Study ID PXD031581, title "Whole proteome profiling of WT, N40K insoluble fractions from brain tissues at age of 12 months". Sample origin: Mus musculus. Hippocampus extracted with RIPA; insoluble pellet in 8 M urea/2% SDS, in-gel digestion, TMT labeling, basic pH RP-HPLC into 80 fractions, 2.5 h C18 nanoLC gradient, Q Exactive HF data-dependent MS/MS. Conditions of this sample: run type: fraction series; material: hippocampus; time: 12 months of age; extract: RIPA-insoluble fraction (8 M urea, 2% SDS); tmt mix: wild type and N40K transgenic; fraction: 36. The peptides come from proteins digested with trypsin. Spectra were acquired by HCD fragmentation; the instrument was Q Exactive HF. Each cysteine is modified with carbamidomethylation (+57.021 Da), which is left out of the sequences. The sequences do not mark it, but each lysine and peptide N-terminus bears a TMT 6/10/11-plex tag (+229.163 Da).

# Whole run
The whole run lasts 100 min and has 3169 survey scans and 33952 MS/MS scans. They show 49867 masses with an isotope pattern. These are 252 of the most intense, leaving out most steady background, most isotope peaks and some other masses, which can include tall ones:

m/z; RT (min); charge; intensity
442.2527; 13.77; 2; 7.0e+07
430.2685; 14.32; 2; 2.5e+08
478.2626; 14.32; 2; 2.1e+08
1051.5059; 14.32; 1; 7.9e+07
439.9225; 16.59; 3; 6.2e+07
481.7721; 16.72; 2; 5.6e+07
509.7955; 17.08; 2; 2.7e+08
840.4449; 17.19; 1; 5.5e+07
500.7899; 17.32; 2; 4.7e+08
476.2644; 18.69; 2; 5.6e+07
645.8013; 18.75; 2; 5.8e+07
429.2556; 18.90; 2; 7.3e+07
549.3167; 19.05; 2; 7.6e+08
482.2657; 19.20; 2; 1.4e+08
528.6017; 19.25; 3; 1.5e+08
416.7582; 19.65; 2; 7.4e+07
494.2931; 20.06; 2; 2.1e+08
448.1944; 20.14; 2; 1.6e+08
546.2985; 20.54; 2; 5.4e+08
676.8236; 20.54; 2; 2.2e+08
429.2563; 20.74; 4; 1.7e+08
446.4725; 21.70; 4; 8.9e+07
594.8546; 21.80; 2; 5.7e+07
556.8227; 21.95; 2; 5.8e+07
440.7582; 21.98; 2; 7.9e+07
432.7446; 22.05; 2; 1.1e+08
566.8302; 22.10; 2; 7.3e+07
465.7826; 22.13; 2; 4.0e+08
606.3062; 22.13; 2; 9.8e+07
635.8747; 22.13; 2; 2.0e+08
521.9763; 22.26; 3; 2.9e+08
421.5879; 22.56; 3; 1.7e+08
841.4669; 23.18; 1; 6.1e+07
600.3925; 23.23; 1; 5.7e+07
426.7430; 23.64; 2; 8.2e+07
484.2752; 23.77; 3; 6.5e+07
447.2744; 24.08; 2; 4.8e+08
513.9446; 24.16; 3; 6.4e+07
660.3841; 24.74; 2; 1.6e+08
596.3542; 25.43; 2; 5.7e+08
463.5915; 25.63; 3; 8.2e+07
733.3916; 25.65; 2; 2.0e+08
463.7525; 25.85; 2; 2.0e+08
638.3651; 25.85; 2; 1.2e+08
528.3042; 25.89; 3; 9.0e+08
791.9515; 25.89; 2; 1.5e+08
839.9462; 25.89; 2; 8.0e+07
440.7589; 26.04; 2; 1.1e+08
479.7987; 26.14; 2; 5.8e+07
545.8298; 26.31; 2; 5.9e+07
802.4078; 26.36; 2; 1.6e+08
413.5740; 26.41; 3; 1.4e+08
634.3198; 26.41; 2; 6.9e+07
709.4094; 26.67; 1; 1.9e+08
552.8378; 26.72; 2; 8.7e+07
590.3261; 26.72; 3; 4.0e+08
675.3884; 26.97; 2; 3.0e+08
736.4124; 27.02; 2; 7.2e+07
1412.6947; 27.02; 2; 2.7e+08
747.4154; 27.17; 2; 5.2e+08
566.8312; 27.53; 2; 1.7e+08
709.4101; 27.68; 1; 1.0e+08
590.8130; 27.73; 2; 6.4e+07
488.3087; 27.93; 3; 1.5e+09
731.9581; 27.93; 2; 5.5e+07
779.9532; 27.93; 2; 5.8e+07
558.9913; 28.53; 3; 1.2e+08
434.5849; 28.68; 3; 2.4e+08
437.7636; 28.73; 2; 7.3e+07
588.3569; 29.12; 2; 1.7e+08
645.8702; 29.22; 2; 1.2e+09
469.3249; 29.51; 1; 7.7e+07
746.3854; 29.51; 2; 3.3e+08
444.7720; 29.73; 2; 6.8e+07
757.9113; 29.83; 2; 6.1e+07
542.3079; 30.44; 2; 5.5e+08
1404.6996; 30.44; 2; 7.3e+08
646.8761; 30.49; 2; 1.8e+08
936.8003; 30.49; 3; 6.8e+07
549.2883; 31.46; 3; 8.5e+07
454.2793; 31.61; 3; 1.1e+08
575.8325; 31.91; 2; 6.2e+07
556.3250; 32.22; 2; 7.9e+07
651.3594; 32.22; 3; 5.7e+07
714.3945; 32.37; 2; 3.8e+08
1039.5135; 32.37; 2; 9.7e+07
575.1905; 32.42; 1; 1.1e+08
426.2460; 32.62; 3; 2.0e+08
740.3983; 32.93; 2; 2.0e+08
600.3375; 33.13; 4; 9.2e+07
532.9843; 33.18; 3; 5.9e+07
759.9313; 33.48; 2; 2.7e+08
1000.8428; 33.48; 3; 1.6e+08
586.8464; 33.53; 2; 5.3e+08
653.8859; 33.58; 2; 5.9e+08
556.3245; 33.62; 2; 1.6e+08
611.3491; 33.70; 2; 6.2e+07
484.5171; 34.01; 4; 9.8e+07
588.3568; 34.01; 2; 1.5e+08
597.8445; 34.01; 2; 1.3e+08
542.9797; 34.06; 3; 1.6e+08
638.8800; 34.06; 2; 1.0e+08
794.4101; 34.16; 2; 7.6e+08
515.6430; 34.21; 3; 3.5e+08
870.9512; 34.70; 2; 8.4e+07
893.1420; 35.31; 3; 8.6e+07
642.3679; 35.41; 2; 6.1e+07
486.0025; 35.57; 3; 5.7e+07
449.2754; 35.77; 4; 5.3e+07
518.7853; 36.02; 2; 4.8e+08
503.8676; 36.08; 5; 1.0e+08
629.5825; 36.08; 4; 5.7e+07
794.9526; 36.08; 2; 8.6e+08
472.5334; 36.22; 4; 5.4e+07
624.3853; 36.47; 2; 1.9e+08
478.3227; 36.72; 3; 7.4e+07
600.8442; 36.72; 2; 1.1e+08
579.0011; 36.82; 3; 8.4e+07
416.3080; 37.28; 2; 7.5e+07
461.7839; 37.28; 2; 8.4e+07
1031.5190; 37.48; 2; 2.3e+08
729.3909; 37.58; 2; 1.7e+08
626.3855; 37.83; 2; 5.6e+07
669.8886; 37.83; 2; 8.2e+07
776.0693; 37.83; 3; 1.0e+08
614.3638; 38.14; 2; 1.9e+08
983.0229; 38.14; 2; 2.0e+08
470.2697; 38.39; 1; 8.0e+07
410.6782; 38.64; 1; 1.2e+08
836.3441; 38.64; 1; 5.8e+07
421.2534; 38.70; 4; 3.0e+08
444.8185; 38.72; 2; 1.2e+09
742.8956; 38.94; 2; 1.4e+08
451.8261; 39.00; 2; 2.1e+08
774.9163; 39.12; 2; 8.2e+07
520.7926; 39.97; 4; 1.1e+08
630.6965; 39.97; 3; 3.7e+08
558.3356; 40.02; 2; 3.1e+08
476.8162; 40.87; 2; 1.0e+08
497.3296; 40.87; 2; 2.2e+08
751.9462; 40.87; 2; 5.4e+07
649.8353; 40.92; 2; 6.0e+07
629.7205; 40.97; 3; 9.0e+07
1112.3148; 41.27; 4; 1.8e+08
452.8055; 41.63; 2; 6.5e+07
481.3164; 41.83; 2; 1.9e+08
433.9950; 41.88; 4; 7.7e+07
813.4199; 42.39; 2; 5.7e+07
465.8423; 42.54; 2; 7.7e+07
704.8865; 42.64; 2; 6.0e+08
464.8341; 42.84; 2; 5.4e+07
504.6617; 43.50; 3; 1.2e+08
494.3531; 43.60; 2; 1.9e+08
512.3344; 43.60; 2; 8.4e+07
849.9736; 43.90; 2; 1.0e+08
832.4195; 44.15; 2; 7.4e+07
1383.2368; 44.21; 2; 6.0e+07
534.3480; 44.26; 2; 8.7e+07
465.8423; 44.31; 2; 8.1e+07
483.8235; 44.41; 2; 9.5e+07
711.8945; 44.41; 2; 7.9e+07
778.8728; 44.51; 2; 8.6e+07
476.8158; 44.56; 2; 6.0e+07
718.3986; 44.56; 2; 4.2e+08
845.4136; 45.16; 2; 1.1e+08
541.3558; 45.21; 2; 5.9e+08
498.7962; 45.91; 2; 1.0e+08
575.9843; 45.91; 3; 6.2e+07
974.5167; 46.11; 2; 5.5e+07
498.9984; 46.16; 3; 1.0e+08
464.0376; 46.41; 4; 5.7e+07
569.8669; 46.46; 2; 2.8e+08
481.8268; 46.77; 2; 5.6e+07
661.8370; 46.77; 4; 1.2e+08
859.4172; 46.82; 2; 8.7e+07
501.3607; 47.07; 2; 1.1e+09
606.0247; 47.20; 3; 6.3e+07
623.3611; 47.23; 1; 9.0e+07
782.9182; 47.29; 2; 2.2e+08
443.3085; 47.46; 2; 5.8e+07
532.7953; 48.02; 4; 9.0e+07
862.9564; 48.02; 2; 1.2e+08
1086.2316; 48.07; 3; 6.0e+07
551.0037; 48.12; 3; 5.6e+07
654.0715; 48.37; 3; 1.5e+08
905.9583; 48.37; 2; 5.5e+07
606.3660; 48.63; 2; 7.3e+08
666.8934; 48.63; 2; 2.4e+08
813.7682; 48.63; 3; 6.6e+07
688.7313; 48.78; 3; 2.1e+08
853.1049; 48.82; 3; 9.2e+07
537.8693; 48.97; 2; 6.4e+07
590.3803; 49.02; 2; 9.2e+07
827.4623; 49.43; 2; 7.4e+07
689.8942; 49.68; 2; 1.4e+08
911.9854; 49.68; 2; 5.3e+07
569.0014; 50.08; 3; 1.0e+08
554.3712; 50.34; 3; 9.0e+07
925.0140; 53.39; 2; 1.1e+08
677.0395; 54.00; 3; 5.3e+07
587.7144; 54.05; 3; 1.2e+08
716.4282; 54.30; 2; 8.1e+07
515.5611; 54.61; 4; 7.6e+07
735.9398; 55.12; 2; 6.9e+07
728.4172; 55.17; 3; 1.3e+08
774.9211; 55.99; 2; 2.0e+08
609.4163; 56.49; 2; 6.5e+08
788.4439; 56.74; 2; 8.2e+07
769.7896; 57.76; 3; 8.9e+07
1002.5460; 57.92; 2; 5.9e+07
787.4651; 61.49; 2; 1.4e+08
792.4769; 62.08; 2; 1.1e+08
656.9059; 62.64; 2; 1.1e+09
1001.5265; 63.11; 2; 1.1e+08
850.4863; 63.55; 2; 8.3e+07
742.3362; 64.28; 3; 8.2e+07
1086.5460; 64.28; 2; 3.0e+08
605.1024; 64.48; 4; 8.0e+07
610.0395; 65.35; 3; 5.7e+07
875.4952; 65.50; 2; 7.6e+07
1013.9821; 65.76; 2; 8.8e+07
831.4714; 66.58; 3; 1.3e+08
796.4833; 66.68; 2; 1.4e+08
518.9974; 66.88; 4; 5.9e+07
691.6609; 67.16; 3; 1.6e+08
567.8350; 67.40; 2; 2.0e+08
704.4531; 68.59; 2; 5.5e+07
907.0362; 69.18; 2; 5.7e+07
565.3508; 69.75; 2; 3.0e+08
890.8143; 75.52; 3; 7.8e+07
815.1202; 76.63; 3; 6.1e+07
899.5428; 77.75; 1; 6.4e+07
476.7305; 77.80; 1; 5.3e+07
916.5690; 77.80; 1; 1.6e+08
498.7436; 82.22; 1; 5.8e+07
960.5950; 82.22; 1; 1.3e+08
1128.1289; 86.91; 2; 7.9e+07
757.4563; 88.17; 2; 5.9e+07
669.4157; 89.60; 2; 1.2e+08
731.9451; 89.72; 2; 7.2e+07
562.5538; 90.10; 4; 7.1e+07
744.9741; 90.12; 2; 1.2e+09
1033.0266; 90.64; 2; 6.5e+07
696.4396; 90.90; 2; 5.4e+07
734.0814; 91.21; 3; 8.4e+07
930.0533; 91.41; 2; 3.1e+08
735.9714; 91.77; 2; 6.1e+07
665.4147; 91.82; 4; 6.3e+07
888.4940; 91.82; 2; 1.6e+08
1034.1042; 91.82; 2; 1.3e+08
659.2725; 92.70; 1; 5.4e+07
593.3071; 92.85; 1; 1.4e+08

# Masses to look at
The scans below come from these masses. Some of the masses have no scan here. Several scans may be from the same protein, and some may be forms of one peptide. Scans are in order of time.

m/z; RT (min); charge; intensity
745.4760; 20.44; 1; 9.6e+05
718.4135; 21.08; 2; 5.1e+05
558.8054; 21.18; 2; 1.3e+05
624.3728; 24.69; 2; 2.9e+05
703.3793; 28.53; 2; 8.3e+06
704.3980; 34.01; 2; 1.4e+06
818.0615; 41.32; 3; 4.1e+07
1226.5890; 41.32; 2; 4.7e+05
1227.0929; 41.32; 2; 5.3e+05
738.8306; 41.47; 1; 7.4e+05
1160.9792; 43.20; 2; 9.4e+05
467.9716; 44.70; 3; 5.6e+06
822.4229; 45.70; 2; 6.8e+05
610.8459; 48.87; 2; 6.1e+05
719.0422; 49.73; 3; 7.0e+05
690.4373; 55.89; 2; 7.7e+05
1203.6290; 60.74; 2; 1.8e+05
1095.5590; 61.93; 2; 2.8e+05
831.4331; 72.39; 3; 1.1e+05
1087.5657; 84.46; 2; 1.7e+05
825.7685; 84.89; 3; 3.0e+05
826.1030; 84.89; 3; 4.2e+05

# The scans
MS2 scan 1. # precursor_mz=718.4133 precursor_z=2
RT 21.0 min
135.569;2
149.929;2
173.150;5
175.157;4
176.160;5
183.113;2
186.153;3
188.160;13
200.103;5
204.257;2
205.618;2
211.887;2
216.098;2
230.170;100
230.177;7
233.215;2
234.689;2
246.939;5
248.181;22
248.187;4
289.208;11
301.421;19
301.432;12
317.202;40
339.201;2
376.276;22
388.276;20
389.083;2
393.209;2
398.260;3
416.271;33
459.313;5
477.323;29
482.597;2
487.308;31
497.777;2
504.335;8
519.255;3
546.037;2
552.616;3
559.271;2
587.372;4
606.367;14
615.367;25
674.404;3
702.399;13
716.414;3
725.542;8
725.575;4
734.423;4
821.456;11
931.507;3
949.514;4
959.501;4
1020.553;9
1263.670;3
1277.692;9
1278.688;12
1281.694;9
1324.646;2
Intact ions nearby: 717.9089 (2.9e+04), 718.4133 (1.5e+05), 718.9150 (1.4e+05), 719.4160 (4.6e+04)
Assigned peaks: AQ internal at 200.103 | QS internal at 216.098 | tag ion at 230.170 | a1 at 289.208 | b1 at 317.202 | y1 at 376.276 | a2 at 388.276 | b2-18 at 398.260 | b2 at 416.271 | a3 at 459.313 | y2 at 477.323 | b3 at 487.308 | a4 at 587.372 | y3 at 606.367 | b4 at 615.367 | a5 at 674.404 | b5 at 702.399 | y4-18 at 716.414 | y4 at 734.423 | y5 at 821.456 | y6-18 at 931.507 | y6 at 949.514 | b7 at 959.501 | y7 at 1020.553
Interpretation: SVAQSQETK
Assignment confidence: confident, 99%
From: Sorting nexin-25 (Snx25, Q3ZT31)

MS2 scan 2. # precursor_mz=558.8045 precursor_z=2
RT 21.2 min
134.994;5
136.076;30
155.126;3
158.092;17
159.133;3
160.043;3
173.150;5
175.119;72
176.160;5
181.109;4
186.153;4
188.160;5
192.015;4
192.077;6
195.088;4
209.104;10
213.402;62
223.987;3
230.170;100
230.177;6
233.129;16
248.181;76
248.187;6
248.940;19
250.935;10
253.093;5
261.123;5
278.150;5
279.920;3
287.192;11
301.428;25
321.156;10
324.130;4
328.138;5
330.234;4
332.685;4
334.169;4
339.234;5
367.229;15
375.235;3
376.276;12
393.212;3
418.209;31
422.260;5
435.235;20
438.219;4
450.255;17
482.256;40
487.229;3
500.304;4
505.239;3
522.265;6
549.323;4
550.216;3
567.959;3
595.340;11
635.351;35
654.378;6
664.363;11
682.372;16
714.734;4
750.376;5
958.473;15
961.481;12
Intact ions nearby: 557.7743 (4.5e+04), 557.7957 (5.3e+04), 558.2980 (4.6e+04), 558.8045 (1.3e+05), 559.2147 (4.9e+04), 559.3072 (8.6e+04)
Assigned peaks: immonium Y at 136.076 | y1-17 at 158.092 | y1 at 175.119 | tag ion at 230.170 | y2-17 at 321.156 | b4-18(2+) at 332.685 | a1 at 339.234 | b1 at 367.229 | y3-17 at 418.209 | y3 at 435.235 | b2 at 482.256 | y4-17 at 505.239 | y4 at 522.265 | b3 at 595.340 | y5 at 635.351 | a4 at 654.378 | b4-18 at 664.363 | b4 at 682.372 | y6 at 750.376
Interpretation: HDLSPYR
Assignment confidence: confident, 98%
From: Cell cycle and apoptosis regulator protein 2 (Ccar2, Q8VDP4)

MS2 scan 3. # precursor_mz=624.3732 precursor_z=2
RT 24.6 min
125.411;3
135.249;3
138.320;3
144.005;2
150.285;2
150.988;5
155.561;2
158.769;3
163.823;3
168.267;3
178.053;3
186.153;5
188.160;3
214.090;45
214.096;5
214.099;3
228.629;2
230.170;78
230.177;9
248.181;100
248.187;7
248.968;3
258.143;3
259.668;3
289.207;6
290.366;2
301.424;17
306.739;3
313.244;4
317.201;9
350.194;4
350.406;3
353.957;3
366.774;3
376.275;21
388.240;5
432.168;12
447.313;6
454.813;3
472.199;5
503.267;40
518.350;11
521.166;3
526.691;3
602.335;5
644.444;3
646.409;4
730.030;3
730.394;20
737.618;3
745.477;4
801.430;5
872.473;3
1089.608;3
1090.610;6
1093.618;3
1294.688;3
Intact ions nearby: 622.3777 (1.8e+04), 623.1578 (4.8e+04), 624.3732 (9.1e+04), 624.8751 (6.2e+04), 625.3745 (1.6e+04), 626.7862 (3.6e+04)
Assigned peaks: tag ion at 230.170 | a1 at 289.207 | b1 at 317.201 | y1 at 376.275 | b2 at 388.240 | y2 at 447.313 | b3 at 503.267 | y3 at 518.350 | b4 at 602.335 | y4 at 646.409 | b5 at 730.394 | y5 at 745.477 | b6 at 801.430 | b7 at 872.473
Interpretation: SADVQAAK
Assignment confidence: confident, 99%
From: Cytochrome b-c1 complex subunit 2, mitochondrial (Uqcrc2, Q9DB77)

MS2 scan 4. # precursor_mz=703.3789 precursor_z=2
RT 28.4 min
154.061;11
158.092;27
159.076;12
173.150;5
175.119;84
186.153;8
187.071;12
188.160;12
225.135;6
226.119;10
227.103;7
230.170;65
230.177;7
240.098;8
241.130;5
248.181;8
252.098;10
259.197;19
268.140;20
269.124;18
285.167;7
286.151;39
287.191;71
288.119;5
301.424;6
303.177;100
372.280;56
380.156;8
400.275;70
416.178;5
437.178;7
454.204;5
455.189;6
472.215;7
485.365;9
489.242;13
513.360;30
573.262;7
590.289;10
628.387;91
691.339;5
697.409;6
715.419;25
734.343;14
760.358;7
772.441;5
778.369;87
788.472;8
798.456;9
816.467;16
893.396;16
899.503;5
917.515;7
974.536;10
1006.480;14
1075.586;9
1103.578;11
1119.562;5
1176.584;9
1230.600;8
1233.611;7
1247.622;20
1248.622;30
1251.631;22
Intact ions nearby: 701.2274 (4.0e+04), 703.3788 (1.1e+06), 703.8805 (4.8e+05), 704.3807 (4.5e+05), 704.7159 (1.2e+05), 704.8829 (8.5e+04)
Assigned peaks: y1-17 at 158.092 | TG internal at 159.076 | y1 at 175.119 | GE internal at 187.071 | tag ion at 230.170 | a1 at 259.197 | y2-18 at 285.167 | y2-17 at 286.151 | b1 at 287.191 | TGE internal at 288.119 | y2 at 303.177 | a2 at 372.280 | b2 at 400.275 | TGEQ internal at 416.178 | y4-17 at 472.215 | a3 at 485.365 | y4 at 489.242 | b3 at 513.360 | y5-17 at 573.262 | y5 at 590.289 | b4 at 628.387 | y6 at 691.339 | b5-18 at 697.409 | b5 at 715.419 | y7-18 at 760.358 | y7 at 778.369 | a6 at 788.472 | b6-18 at 798.456 | b6 at 816.467 | y8 at 893.396 | b7-18 at 899.503 | b7 at 917.515 | b8 at 974.536 | y9 at 1006.480 | a9 at 1075.586 | b9 at 1103.578 | y10 at 1119.562
Interpretation: GIIDSTTGEQR
Assignment confidence: confident, 99%
From: Calcium-transporting ATPase (Atp2b3, A2ALL9)

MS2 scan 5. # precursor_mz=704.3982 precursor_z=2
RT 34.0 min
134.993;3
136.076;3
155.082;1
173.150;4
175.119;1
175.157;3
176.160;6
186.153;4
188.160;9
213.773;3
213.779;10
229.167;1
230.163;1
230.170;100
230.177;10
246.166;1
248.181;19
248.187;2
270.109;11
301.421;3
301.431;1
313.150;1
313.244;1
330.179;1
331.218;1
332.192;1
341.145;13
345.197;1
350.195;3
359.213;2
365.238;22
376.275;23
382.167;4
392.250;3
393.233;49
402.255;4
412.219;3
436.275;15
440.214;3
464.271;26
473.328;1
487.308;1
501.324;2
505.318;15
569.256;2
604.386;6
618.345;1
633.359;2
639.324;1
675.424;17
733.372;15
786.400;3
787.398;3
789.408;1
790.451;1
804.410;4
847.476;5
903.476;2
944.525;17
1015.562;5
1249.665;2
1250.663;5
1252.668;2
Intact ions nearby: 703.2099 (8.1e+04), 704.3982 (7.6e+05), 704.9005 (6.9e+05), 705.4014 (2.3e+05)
Assigned peaks: immonium Y at 136.076 | PG internal at 155.082 | tag ion at 230.170 | PGD internal at 270.109 | APGD internal at 341.145 | a1 at 365.238 | y1 at 376.275 | b1 at 393.233 | a2 at 436.275 | PGDAV internal at 440.214 | b2 at 464.271 | y2-18 at 487.308 | y2 at 505.318 | PGDAVE internal at 569.256 | y3 at 604.386 | b4 at 618.345 | y4 at 675.424 | b5 at 733.372 | b6-18 at 786.400 | y5 at 790.451 | b6 at 804.410 | y6 at 847.476 | b7 at 903.476 | y7 at 944.525 | y8 at 1015.562
Interpretation: YAPGDAVEK
Assignment confidence: confident, 99%
From: RNA cytidine acetyltransferase (Nat10, Q8K224)

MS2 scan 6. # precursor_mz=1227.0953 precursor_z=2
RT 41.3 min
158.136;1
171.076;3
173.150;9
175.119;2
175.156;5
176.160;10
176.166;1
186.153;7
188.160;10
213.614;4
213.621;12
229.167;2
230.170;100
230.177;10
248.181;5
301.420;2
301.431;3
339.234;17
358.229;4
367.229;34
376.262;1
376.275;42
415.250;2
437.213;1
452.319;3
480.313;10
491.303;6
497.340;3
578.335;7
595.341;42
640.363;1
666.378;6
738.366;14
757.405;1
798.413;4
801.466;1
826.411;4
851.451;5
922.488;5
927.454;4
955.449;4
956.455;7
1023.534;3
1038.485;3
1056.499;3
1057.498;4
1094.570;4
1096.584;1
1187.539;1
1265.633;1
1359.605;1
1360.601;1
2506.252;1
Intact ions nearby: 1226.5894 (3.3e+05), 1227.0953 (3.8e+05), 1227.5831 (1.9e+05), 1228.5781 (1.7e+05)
Assigned peaks: tag ion at 230.170 | a1 at 339.234 | b1 at 367.229 | y1 at 376.275 | a2 at 452.319 | b2 at 480.313 | y2 at 491.303 | y3 at 578.335 | b3 at 595.341 | b4 at 666.378 | y4 at 738.366 | a5 at 798.413 | b5 at 826.411 | y5 at 851.451 | y6 at 922.488 | a6 at 927.454 | b6 at 955.449 | b6 M+1 at 956.455 | y7 at 1023.534 | b7-18 at 1038.485 | b7 at 1056.499 | b7 M+1 at 1057.498 | y8 at 1094.570 | b8 at 1187.539 | y10 at 1265.633
Interpretation: HLDACETMGNATAICSDK at M+1
Assignment confidence: confident, 99%
From: Calcium-transporting ATPase (Atp2b3, A2ALL9) (or a close relative)

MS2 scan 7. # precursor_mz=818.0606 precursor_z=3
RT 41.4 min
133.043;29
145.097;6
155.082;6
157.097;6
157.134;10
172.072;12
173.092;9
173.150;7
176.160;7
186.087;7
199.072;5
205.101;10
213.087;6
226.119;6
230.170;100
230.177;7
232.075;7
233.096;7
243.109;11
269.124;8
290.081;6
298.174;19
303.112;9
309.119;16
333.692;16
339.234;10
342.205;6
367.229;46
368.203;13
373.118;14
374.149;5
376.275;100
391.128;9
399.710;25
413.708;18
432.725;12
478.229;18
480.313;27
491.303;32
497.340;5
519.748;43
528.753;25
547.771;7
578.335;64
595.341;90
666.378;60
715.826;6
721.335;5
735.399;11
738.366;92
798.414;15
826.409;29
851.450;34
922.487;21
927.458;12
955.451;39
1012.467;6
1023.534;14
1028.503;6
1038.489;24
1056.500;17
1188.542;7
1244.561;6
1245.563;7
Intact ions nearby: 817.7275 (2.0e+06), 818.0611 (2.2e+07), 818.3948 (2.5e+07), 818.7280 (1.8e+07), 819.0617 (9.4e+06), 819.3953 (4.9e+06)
Assigned peaks: immonium C(cam) at 133.043 | AT-28 internal at 145.097 | AT-18 internal at 155.082 | GN internal at 172.072 | AT internal at 173.092 | NA internal at 186.087 | TM-28 internal at 205.101 | tag ion at 230.170 | AC internal at 232.075 | TM internal at 233.096 | GNA internal at 243.109 | CE internal at 290.081 | b3(2+) at 298.174 | MGN internal at 303.112 | b4(2+) at 333.692 | a1 at 339.234 | b1 at 367.229 | CET-18 internal at 373.118 | MGNA internal at 374.149 | y1 at 376.275 | CET internal at 391.128 | b5(2+) at 413.708 | b6(2+) at 478.229 | b2 at 480.313 | y2 at 491.303 | b7-18(2+) at 519.748 | b7(2+) at 528.753 | y3 at 578.335 | b3 at 595.341 | b4 at 666.378 | y4-17 at 721.335 | y4 at 738.366 | a5 at 798.414 | b5 at 826.409 | y5 at 851.450 | y6 at 922.487 | a6 at 927.458 | b6 at 955.451 | y7 at 1023.534 | a7 at 1028.503 | b7-18 at 1038.489 | b7 at 1056.500 | b9 at 1244.561 | b9 M+1 at 1245.563
Interpretation: HLDACETMGNATAICSDK
Assignment confidence: confident, 99%
From: Calcium-transporting ATPase (Atp2b3, A2ALL9) (or a close relative)

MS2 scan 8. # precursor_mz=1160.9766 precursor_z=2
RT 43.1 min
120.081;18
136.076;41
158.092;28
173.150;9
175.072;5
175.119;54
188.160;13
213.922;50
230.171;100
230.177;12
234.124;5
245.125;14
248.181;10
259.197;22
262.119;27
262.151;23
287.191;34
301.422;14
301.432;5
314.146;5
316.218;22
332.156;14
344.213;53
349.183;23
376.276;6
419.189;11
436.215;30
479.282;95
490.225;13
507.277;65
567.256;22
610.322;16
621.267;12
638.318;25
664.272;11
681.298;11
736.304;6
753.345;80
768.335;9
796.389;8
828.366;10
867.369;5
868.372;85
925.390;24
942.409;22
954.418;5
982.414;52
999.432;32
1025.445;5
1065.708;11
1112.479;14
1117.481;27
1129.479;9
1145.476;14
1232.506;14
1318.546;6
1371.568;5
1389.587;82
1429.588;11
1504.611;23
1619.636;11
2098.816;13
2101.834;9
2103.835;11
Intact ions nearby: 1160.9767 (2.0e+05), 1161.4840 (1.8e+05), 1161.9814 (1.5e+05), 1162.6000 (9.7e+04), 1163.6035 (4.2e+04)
Assigned peaks: immonium F at 120.081 | immonium Y at 136.076 | y1-17 at 158.092 | SS internal at 175.072 | y1 at 175.119 | tag ion at 230.171 | NF-28 internal at 234.124 | y2-17 at 245.125 | a1 at 259.197 | NF internal at 262.119 | y2 at 262.151 | b1 at 287.191 | a2 at 316.218 | y3-17 at 332.156 | b2 at 344.213 | y3 at 349.183 | y4-17 at 419.189 | y4 at 436.215 | a3 at 479.282 | b3 at 507.277 | y5 at 567.256 | a4 at 610.322 | b4 at 638.318 | y6-17 at 664.272 | y6 at 681.298 | b5 at 753.345 | y7 at 828.366 | b6 at 868.372 | b7 at 925.390 | y8 at 942.409 | a8 at 954.418 | b8 at 982.414 | y9-64 at 1025.445 | y10-64 at 1112.479 | a9 at 1117.481 | b9 at 1145.476 | b10 at 1232.506 | y13-64 at 1389.587 | b12-64 at 1429.588 | y14-64 at 1504.611 | y15-64 at 1619.636
Interpretation: GGYMDDGGYSM(+15.99)NFNMSSSR
Assignment confidence: confident, 99%
From: RNA binding motif protein, X-linked-like-1 (Rbmxl1, Q91VM5)

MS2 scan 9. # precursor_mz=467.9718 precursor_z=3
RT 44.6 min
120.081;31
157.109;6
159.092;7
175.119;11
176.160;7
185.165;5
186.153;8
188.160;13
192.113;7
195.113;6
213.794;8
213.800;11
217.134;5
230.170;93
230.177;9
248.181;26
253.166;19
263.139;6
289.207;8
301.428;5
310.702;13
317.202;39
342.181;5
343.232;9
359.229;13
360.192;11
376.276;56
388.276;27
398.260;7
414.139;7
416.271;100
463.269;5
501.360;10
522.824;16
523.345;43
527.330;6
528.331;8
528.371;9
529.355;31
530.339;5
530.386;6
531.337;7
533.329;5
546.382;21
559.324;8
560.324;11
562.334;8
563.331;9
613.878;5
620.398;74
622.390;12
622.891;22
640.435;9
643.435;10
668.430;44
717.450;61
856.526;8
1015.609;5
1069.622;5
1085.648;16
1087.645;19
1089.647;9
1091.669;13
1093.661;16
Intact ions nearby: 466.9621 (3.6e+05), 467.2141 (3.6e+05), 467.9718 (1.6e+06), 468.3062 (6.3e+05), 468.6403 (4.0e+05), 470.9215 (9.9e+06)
Assigned peaks: immonium F at 120.081 | PP internal at 195.113 | tag ion at 230.170 | a1 at 289.207 | y3(2+) at 310.702 | b1 at 317.202 | PPF internal at 342.181 | b4(2+) at 343.232 | y4(2+) at 359.229 | y1 at 376.276 | a2 at 388.276 | b2-18 at 398.260 | b2 at 416.271 | a3 at 501.360 | y2 at 523.345 | b3 at 529.355 | y3 at 620.398 | b4-17 at 668.430 | y4 at 717.450 | y5-17 at 856.526
Interpretation: SVIRPPFK
Assignment confidence: confident, 99%
From: Dynactin subunit 5 (Dctn5, Q9QZB9)

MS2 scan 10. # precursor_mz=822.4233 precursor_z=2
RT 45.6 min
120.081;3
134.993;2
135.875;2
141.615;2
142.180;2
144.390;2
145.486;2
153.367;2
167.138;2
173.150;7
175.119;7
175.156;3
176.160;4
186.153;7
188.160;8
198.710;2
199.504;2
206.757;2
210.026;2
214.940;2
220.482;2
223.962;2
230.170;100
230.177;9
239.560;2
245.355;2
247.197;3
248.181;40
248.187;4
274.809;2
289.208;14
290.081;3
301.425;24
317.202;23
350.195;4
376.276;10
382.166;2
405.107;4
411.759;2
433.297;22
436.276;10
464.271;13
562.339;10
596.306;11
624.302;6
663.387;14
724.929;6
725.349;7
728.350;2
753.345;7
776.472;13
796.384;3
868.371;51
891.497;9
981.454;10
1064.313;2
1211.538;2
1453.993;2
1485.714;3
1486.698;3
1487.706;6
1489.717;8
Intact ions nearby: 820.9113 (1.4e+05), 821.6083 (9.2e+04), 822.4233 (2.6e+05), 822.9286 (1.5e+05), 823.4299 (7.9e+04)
Assigned peaks: immonium F at 120.081 | tag ion at 230.170 | a1 at 289.208 | CE internal at 290.081 | b1 at 317.202 | y1 at 376.276 | CED internal at 405.107 | y2 at 433.297 | a2 at 436.276 | b2 at 464.271 | y3 at 562.339 | a3 at 596.306 | b3 at 624.302 | y4 at 663.387 | a4 at 725.349 | b4 at 753.345 | y5 at 776.472 | b5 at 868.371 | y6 at 891.497 | b6 at 981.454 | b8 at 1211.538
Interpretation: SFCEDLTEGK
Assignment confidence: confident, 99%
From: Geranylgeranyl pyrophosphate synthase (Ggps1, Q9WTN0)

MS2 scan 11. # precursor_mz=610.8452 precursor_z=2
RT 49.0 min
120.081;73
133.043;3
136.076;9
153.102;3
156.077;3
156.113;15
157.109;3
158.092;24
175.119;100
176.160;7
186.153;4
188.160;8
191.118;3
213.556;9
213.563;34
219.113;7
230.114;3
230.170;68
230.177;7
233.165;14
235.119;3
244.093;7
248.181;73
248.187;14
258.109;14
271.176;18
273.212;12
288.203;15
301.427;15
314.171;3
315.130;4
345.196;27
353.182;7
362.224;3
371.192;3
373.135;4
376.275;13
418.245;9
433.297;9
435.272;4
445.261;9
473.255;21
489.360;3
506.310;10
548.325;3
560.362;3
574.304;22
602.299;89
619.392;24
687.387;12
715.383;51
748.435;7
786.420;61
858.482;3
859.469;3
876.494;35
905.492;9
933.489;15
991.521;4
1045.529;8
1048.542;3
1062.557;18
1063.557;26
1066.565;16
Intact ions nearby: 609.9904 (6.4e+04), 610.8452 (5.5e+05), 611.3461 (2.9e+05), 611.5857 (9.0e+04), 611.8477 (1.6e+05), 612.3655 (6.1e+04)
Assigned peaks: immonium F at 120.081 | y1-18 at 157.109 | y1-17 at 158.092 | y1 at 175.119 | AF-28 internal at 191.118 | AF internal at 219.113 | QE-28 internal at 230.114 | tag ion at 230.170 | QE internal at 258.109 | y2-17 at 271.176 | y2 at 288.203 | EIA internal at 314.171 | b1 at 345.196 | QEI-18 internal at 353.182 | QEI internal at 371.192 | y3-17 at 418.245 | y3 at 435.272 | a2 at 445.261 | b2 at 473.255 | y4 at 506.310 | a3 at 574.304 | b3 at 602.299 | y5 at 619.392 | a4 at 687.387 | b4 at 715.383 | y6 at 748.435 | b5 at 786.420 | y7-18 at 858.482 | y7-17 at 859.469 | y7 at 876.494 | a6 at 905.492 | b6 at 933.489
Interpretation: DQEIAFLR
Assignment confidence: confident, 99%
From: E3 ubiquitin-protein ligase TRAF7 (Traf7, Q922B6)

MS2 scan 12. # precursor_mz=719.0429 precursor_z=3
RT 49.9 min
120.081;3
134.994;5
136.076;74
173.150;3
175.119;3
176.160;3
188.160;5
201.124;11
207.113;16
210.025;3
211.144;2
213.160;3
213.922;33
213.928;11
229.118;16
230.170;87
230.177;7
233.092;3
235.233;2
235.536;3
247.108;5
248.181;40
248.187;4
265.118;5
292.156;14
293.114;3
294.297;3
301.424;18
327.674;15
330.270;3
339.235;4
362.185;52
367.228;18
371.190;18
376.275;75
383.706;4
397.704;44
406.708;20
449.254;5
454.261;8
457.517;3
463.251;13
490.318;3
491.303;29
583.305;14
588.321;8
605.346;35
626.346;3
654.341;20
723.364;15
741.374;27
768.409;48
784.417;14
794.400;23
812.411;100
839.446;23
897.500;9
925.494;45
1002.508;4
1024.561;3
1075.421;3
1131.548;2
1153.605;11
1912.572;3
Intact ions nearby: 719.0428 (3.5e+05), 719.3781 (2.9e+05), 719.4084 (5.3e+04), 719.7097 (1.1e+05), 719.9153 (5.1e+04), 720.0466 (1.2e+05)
Assigned peaks: immonium Y at 136.076 | VE-28 internal at 201.124 | IV internal at 213.160 | VE internal at 229.118 | tag ion at 230.170 | EY-28 internal at 265.118 | b3(2+) at 292.156 | EY internal at 293.114 | b4(2+) at 327.674 | a1 at 339.235 | b5-18(2+) at 362.185 | b1 at 367.228 | b5(2+) at 371.190 | y1 at 376.275 | b6-18(2+) at 397.704 | b6(2+) at 406.708 | b2 at 454.261 | b7(2+) at 463.251 | y2 at 491.303 | b3 at 583.305 | y3-17 at 588.321 | y3 at 605.346 | a4 at 626.346 | b4 at 654.341 | b5-18 at 723.364 | b5 at 741.374 | y4 at 768.409 | a6 at 784.417 | b6-18 at 794.400 | b6 at 812.411 | y5 at 839.446 | a7 at 897.500 | b7 at 925.494 | y6 at 1002.508 | b8 at 1024.561 | y7 at 1131.548 | b9 at 1153.605
Interpretation: HSEASAIVEYAYNDK
Assignment confidence: confident, 99%
From: Pumilio homolog 3 (Pum3, Q8BKS9)

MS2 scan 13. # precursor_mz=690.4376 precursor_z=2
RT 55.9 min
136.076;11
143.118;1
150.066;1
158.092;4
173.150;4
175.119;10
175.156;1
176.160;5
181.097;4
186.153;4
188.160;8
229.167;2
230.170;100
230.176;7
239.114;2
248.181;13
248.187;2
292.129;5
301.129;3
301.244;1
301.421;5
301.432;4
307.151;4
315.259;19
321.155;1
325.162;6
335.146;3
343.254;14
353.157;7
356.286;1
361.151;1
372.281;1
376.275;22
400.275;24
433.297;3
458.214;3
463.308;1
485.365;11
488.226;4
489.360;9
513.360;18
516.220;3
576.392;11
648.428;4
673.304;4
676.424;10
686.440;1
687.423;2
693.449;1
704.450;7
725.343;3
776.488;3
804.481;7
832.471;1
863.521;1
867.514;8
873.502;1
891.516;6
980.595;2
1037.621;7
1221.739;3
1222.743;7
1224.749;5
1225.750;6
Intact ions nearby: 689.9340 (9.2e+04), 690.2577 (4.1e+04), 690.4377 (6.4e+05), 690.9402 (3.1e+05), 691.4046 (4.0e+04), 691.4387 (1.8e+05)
Assigned peaks: immonium Y at 136.076 | tag ion at 230.170 | YQ internal at 292.129 | a1 at 315.259 | b1 at 343.254 | a2 at 372.281 | y1 at 376.275 | b2 at 400.275 | a3 at 485.365 | y2 at 489.360 | b3 at 513.360 | y3 at 576.392 | a4 at 648.428 | b4 at 676.424 | y4-18 at 686.440 | y4-17 at 687.423 | y4 at 704.450 | a5 at 776.488 | b5 at 804.481 | a6 at 863.521 | y5 at 867.514 | b6-18 at 873.502 | b6 at 891.516 | y6 at 980.595 | y7 at 1037.621
Interpretation: IGIYQSLK
Assignment confidence: confident, 99%
From: Brain mitochondrial carrier protein 1 (Slc25a14, Q9Z2B2)

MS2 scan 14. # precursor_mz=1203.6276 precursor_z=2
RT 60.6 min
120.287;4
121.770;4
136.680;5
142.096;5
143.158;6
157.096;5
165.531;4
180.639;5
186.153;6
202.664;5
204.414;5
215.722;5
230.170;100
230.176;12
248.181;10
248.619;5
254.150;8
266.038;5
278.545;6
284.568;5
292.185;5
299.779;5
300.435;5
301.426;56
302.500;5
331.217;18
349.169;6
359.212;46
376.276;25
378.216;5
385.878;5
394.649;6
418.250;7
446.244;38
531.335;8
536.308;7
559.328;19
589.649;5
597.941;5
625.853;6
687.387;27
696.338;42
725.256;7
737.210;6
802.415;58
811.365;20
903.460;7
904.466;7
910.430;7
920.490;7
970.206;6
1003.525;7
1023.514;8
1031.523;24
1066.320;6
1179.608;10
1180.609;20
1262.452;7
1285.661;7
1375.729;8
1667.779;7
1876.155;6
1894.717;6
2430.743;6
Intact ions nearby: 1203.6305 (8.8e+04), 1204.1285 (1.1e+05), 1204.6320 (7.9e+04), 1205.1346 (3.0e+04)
Assigned peaks: VG internal at 157.096 | tag ion at 230.170 | PVG internal at 254.150 | a1 at 331.217 | b1 at 359.212 | y1 at 376.276 | a2 at 418.250 | b2 at 446.244 | a3 at 531.335 | y2 at 536.308 | b3 at 559.328 | b4 at 687.387 | y3 at 696.338 | b5 at 802.415 | y4 at 811.365 | b6 at 903.460 | b6 M+1 at 904.466 | y5 at 910.430 | a7 at 1003.525 | y6 at 1023.514 | b7 at 1031.523 | y8 at 1179.608 | y10 at 1375.729
Interpretation: ESLQDTQPVGVLVDCCK
Assignment confidence: confident, 99%
From: RNA cytidine acetyltransferase (Nat10, Q8K224)

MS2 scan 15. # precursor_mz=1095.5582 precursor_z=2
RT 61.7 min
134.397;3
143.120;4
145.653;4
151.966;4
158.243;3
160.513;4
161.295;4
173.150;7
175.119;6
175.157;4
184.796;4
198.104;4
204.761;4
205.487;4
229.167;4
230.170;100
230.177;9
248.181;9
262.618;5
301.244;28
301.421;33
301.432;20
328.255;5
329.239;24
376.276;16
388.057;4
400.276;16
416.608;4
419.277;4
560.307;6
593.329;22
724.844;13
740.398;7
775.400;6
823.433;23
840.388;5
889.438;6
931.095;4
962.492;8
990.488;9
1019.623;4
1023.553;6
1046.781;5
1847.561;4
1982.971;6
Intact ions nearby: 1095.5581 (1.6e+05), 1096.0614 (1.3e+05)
Assigned peaks: tag ion at 230.170 | a1 at 301.244 | b1 at 329.239 | y1 at 376.276 | b2 at 400.276 | b3 at 560.307 | y3 at 593.329 | y4 at 740.398 | b5 at 775.400 | y5-64 at 823.433 | b6 at 889.438 | a7 at 962.492 | b7 at 990.488 | y7-64 at 1023.553
Interpretation: VACTNNTLSLM(+15.99)FGCK
Assignment confidence: confident, 99%
From: Isoform 2 of Disks large homolog 2 (Dlg2, Q91XM9-2)

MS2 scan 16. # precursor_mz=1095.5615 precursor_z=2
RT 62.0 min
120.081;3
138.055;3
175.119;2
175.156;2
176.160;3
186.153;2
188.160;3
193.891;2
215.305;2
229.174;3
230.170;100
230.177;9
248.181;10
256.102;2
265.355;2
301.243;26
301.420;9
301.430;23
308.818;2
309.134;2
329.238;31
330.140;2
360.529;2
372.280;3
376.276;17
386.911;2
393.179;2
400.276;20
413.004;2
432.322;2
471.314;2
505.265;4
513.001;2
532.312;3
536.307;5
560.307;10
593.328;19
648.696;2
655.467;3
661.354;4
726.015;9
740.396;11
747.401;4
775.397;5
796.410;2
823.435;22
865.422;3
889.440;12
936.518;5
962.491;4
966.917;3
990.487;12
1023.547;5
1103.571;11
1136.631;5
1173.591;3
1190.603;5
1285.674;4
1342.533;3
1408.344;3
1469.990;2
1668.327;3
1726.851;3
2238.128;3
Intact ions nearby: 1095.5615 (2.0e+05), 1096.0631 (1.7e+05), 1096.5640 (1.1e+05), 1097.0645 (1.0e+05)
The same precursor as scan 15 and at about the same time. The peaks in common include scan 15's b2, b3, b5, b6, b7, y1, y3 and y4.
Assigned peaks: immonium F at 120.081 | tag ion at 230.170 | a1 at 301.243 | b1 at 329.238 | TNN internal at 330.140 | a2 at 372.280 | y1 at 376.276 | b2 at 400.276 | a3 at 532.312 | y2 at 536.307 | b3 at 560.307 | y3 at 593.328 | b4 at 661.354 | y4 at 740.396 | a5 at 747.401 | b5 at 775.397 | y5-64 at 823.435 | b6 at 889.440 | y6-64 at 936.518 | a7 at 962.491 | b7 at 990.487 | y7-64 at 1023.547 | b8 at 1103.571 | y8-64 at 1136.631 | b9 at 1190.603 | b10-18 at 1285.674 | y13-64 at 1726.851
Interpretation: VACTNNTLSLM(+15.99)FGCK
Assignment confidence: confident, 99%
From: Isoform 2 of Disks large homolog 2 (Dlg2, Q91XM9-2)

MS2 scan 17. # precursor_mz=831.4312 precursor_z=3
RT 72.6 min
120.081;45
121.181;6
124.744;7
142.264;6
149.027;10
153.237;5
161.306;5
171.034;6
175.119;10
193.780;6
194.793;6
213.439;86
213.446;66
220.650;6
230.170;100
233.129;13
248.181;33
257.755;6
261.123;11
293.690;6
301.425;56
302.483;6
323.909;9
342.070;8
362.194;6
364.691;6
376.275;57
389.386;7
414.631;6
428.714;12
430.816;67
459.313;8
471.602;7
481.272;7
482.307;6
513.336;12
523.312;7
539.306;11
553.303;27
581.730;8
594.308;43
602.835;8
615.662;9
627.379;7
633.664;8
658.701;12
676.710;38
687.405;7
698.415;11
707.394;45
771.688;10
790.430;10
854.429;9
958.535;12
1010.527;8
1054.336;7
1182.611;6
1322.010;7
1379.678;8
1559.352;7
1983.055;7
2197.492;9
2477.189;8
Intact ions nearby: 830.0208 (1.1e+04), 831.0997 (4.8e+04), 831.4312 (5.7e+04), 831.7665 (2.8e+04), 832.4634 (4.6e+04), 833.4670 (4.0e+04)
Assigned peaks: immonium F at 120.081 | tag ion at 230.170 | y1 at 376.275 | y2 at 513.336 | y7(2+) at 553.303 | b3 at 594.308 | y3 at 627.379 | y4 at 698.415 | b4 at 707.394 | b5-64 at 790.430 | b5 at 854.429 | y6 at 958.535 | b8 at 1182.611
Interpretation: YSNIM(+15.99)ISQFGFPYANHK at M+1
Assignment confidence: probable, 85%
Other candidates: YSNIM(+15.99)ISQ(+0.98)FGFPYANHK, unlikely, 10%
The extra dalton could be deamidation or an isotope peak.
From: Exostosin-like 2 (Extl2, Q9ES89)

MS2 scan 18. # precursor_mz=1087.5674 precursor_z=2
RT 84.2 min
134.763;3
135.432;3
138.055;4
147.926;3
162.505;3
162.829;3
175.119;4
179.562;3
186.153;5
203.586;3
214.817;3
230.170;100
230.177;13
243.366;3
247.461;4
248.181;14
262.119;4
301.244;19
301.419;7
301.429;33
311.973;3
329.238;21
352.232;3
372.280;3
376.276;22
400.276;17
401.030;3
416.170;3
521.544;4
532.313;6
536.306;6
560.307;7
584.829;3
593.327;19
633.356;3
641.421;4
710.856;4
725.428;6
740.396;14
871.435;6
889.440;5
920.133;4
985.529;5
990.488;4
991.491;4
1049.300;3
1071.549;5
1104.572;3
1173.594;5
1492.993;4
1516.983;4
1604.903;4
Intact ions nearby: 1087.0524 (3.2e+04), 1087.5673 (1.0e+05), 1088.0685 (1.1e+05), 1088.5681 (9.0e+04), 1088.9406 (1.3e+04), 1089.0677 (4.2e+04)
Relative to scan 15, this peptide measures about 15.98 Da lighter. Shared peaks include scan 15's b1, b2, b3, b6, b7, y1, y3 and y4.
Assigned peaks: tag ion at 230.170 | a1 at 301.244 | b1 at 329.238 | a2 at 372.280 | y1 at 376.276 | b2 at 400.276 | a3 at 532.313 | y2 at 536.306 | b3 at 560.307 | y3 at 593.327 | y4 at 740.396 | y5 at 871.435 | b6 at 889.440 | b7 at 990.488 | b7 M+1 at 991.491 | y7 at 1071.549
Interpretation: VACTNNTLSLMFGCK
Assignment confidence: confident, 99%
From: Isoform 2 of Disks large homolog 2 (Dlg2, Q91XM9-2)

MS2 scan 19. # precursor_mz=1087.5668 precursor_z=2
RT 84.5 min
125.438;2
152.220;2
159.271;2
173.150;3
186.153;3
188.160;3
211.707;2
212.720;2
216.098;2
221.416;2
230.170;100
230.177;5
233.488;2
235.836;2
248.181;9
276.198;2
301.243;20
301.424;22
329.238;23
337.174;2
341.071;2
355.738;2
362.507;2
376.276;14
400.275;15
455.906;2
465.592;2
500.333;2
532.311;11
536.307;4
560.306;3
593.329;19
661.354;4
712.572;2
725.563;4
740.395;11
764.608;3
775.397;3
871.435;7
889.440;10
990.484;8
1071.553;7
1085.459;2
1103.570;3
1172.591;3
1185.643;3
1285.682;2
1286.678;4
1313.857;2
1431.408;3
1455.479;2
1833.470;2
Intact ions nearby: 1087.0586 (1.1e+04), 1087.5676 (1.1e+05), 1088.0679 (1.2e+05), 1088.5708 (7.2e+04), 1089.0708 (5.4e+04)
Same precursor as scan 18 and at about the same time. The peaks in common include scan 18's b6, b7, y1, y2, y3, y4, y5 and y7.
Assigned peaks: TN internal at 216.098 | tag ion at 230.170 | a1 at 301.243 | b1 at 329.238 | y1 at 376.276 | b2 at 400.275 | a3 at 532.311 | y2 at 536.307 | b3 at 560.306 | y3 at 593.329 | b4 at 661.354 | y4 at 740.395 | b5 at 775.397 | y5 at 871.435 | b6 at 889.440 | b7 at 990.484 | y7 at 1071.553 | b8 at 1103.570 | b9-18 at 1172.591 | y9 at 1285.682
Interpretation: VACTNNTLSLMFGCK
Assignment confidence: confident, 99%
From: Isoform 2 of Disks large homolog 2 (Dlg2, Q91XM9-2)

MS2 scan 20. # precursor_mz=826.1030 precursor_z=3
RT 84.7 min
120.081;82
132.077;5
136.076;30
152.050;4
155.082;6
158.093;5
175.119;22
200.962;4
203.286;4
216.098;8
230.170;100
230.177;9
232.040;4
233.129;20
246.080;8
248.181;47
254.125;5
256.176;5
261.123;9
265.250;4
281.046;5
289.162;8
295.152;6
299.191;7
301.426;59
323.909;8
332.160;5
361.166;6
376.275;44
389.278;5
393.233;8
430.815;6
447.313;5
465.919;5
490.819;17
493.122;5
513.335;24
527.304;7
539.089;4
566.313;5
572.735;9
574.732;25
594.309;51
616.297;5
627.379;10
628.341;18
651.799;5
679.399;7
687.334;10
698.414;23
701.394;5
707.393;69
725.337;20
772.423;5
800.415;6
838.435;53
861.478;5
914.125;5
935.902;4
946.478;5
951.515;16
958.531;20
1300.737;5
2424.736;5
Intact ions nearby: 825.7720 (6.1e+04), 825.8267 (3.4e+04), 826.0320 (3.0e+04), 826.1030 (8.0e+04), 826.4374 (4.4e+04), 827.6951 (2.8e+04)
Assigned peaks: immonium F at 120.081 | immonium Y at 136.076 | SQ internal at 216.098 | tag ion at 230.170 | PY-28 internal at 233.129 | PY internal at 261.123 | PYA internal at 332.160 | y1 at 376.275 | b1 at 393.233 | y2 at 513.335 | a3 at 566.313 | b3 at 594.309 | y3 at 627.379 | a4 at 679.399 | y4 at 698.414 | b4 at 707.393 | b5 at 838.435 | y5 at 861.478 | b6 at 951.515 | y6 at 958.531
Interpretation: YSNIMISQFGFPYANHK at M+1
Assignment confidence: confident, 98%
From: Exostosin-like 2 (Extl2, Q9ES89)

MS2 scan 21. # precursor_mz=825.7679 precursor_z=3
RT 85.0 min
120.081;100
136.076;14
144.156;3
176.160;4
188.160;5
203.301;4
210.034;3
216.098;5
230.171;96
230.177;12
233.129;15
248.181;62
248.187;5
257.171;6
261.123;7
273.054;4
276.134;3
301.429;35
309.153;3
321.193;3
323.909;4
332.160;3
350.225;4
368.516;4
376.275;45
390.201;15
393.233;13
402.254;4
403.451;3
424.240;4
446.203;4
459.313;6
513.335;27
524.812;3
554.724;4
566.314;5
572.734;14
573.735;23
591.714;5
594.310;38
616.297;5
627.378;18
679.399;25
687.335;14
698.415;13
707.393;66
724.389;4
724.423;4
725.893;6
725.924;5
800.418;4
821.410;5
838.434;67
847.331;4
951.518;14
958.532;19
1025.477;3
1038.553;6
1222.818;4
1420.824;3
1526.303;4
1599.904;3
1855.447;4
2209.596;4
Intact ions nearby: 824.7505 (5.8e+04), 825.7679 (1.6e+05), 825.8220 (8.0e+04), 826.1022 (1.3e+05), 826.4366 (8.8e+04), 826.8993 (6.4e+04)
Assigned peaks: immonium F at 120.081 | immonium Y at 136.076 | SQ internal at 216.098 | tag ion at 230.171 | PY-28 internal at 233.129 | y2(2+) at 257.171 | PY internal at 261.123 | QF internal at 276.134 | PYA internal at 332.160 | y1 at 376.275 | b1 at 393.233 | PYAN internal at 446.203 | y2 at 513.335 | a3 at 566.314 | b3 at 594.310 | y3 at 627.378 | a4 at 679.399 | y4 at 698.415 | b4 at 707.393 | b5-17 at 821.410 | b5 at 838.434 | b6 at 951.518 | y6 at 958.532 | b7 at 1038.553
Interpretation: YSNIMISQFGFPYANHK
Assignment confidence: confident, 99%
From: Exostosin-like 2 (Extl2, Q9ES89)

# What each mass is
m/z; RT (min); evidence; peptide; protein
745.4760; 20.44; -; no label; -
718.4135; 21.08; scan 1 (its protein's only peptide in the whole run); SVAQSQETK; Snx25 (rests on one peptide)
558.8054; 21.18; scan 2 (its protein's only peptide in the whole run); HDLSPYR; Ccar2 (rests on one peptide)
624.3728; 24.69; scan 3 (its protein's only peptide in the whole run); SADVQAAK; Uqcrc2 (rests on one peptide)
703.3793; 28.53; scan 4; GIIDSTTGEQR; Atp2b3
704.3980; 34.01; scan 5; YAPGDAVEK; Nat10
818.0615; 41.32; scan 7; HLDACETMGNATAICSDK; Atp2b3 (or a close relative)
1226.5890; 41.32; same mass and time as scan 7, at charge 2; HLDACETMGNATAICSDK; Atp2b3 (or a close relative)
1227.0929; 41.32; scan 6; HLDACETMGNATAICSDK at M+1; Atp2b3 (or a close relative)
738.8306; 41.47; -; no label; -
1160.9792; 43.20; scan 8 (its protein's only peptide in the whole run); GGYMDDGGYSM(+15.99)NFNMSSSR; Rbmxl1 (rests on one peptide)
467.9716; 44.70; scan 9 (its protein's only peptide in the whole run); SVIRPPFK; Dctn5 (rests on one peptide)
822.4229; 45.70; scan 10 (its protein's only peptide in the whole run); SFCEDLTEGK; Ggps1 (rests on one peptide)
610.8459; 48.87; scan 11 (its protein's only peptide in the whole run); DQEIAFLR; Traf7 (rests on one peptide)
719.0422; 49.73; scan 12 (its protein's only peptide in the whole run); HSEASAIVEYAYNDK; Pum3 (rests on one peptide)
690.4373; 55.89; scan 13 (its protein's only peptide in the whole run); IGIYQSLK; Slc25a14 (rests on one peptide)
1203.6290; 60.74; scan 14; ESLQDTQPVGVLVDCCK; Nat10
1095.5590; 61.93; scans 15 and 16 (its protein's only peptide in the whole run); VACTNNTLSLM(+15.99)FGCK; Dlg2 (rests on one peptide)
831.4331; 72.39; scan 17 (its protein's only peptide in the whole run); YSNIM(+15.99)ISQFGFPYANHK at M+1; Extl2 (rests on one peptide)
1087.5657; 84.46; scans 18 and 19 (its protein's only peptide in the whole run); VACTNNTLSLMFGCK; Dlg2 (rests on one peptide)
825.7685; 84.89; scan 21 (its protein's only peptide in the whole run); YSNIMISQFGFPYANHK; Extl2 (rests on one peptide)
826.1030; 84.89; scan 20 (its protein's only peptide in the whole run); YSNIMISQFGFPYANHK at M+1; Extl2 (rests on one peptide)

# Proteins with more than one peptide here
- Scans 4, 6 and 7: 2 peptides of Calcium-transporting ATPase (Atp2b3, A2ALL9). These scans cover residues 457-474 and 776-786 of its 1173 residues. 1 of the peptides could also come from a close relative.
- Scans 5 and 14: 2 peptides of RNA cytidine acetyltransferase (Nat10, Q8K224). These scans cover residues 240-256 and 471-479 of its 1024 residues.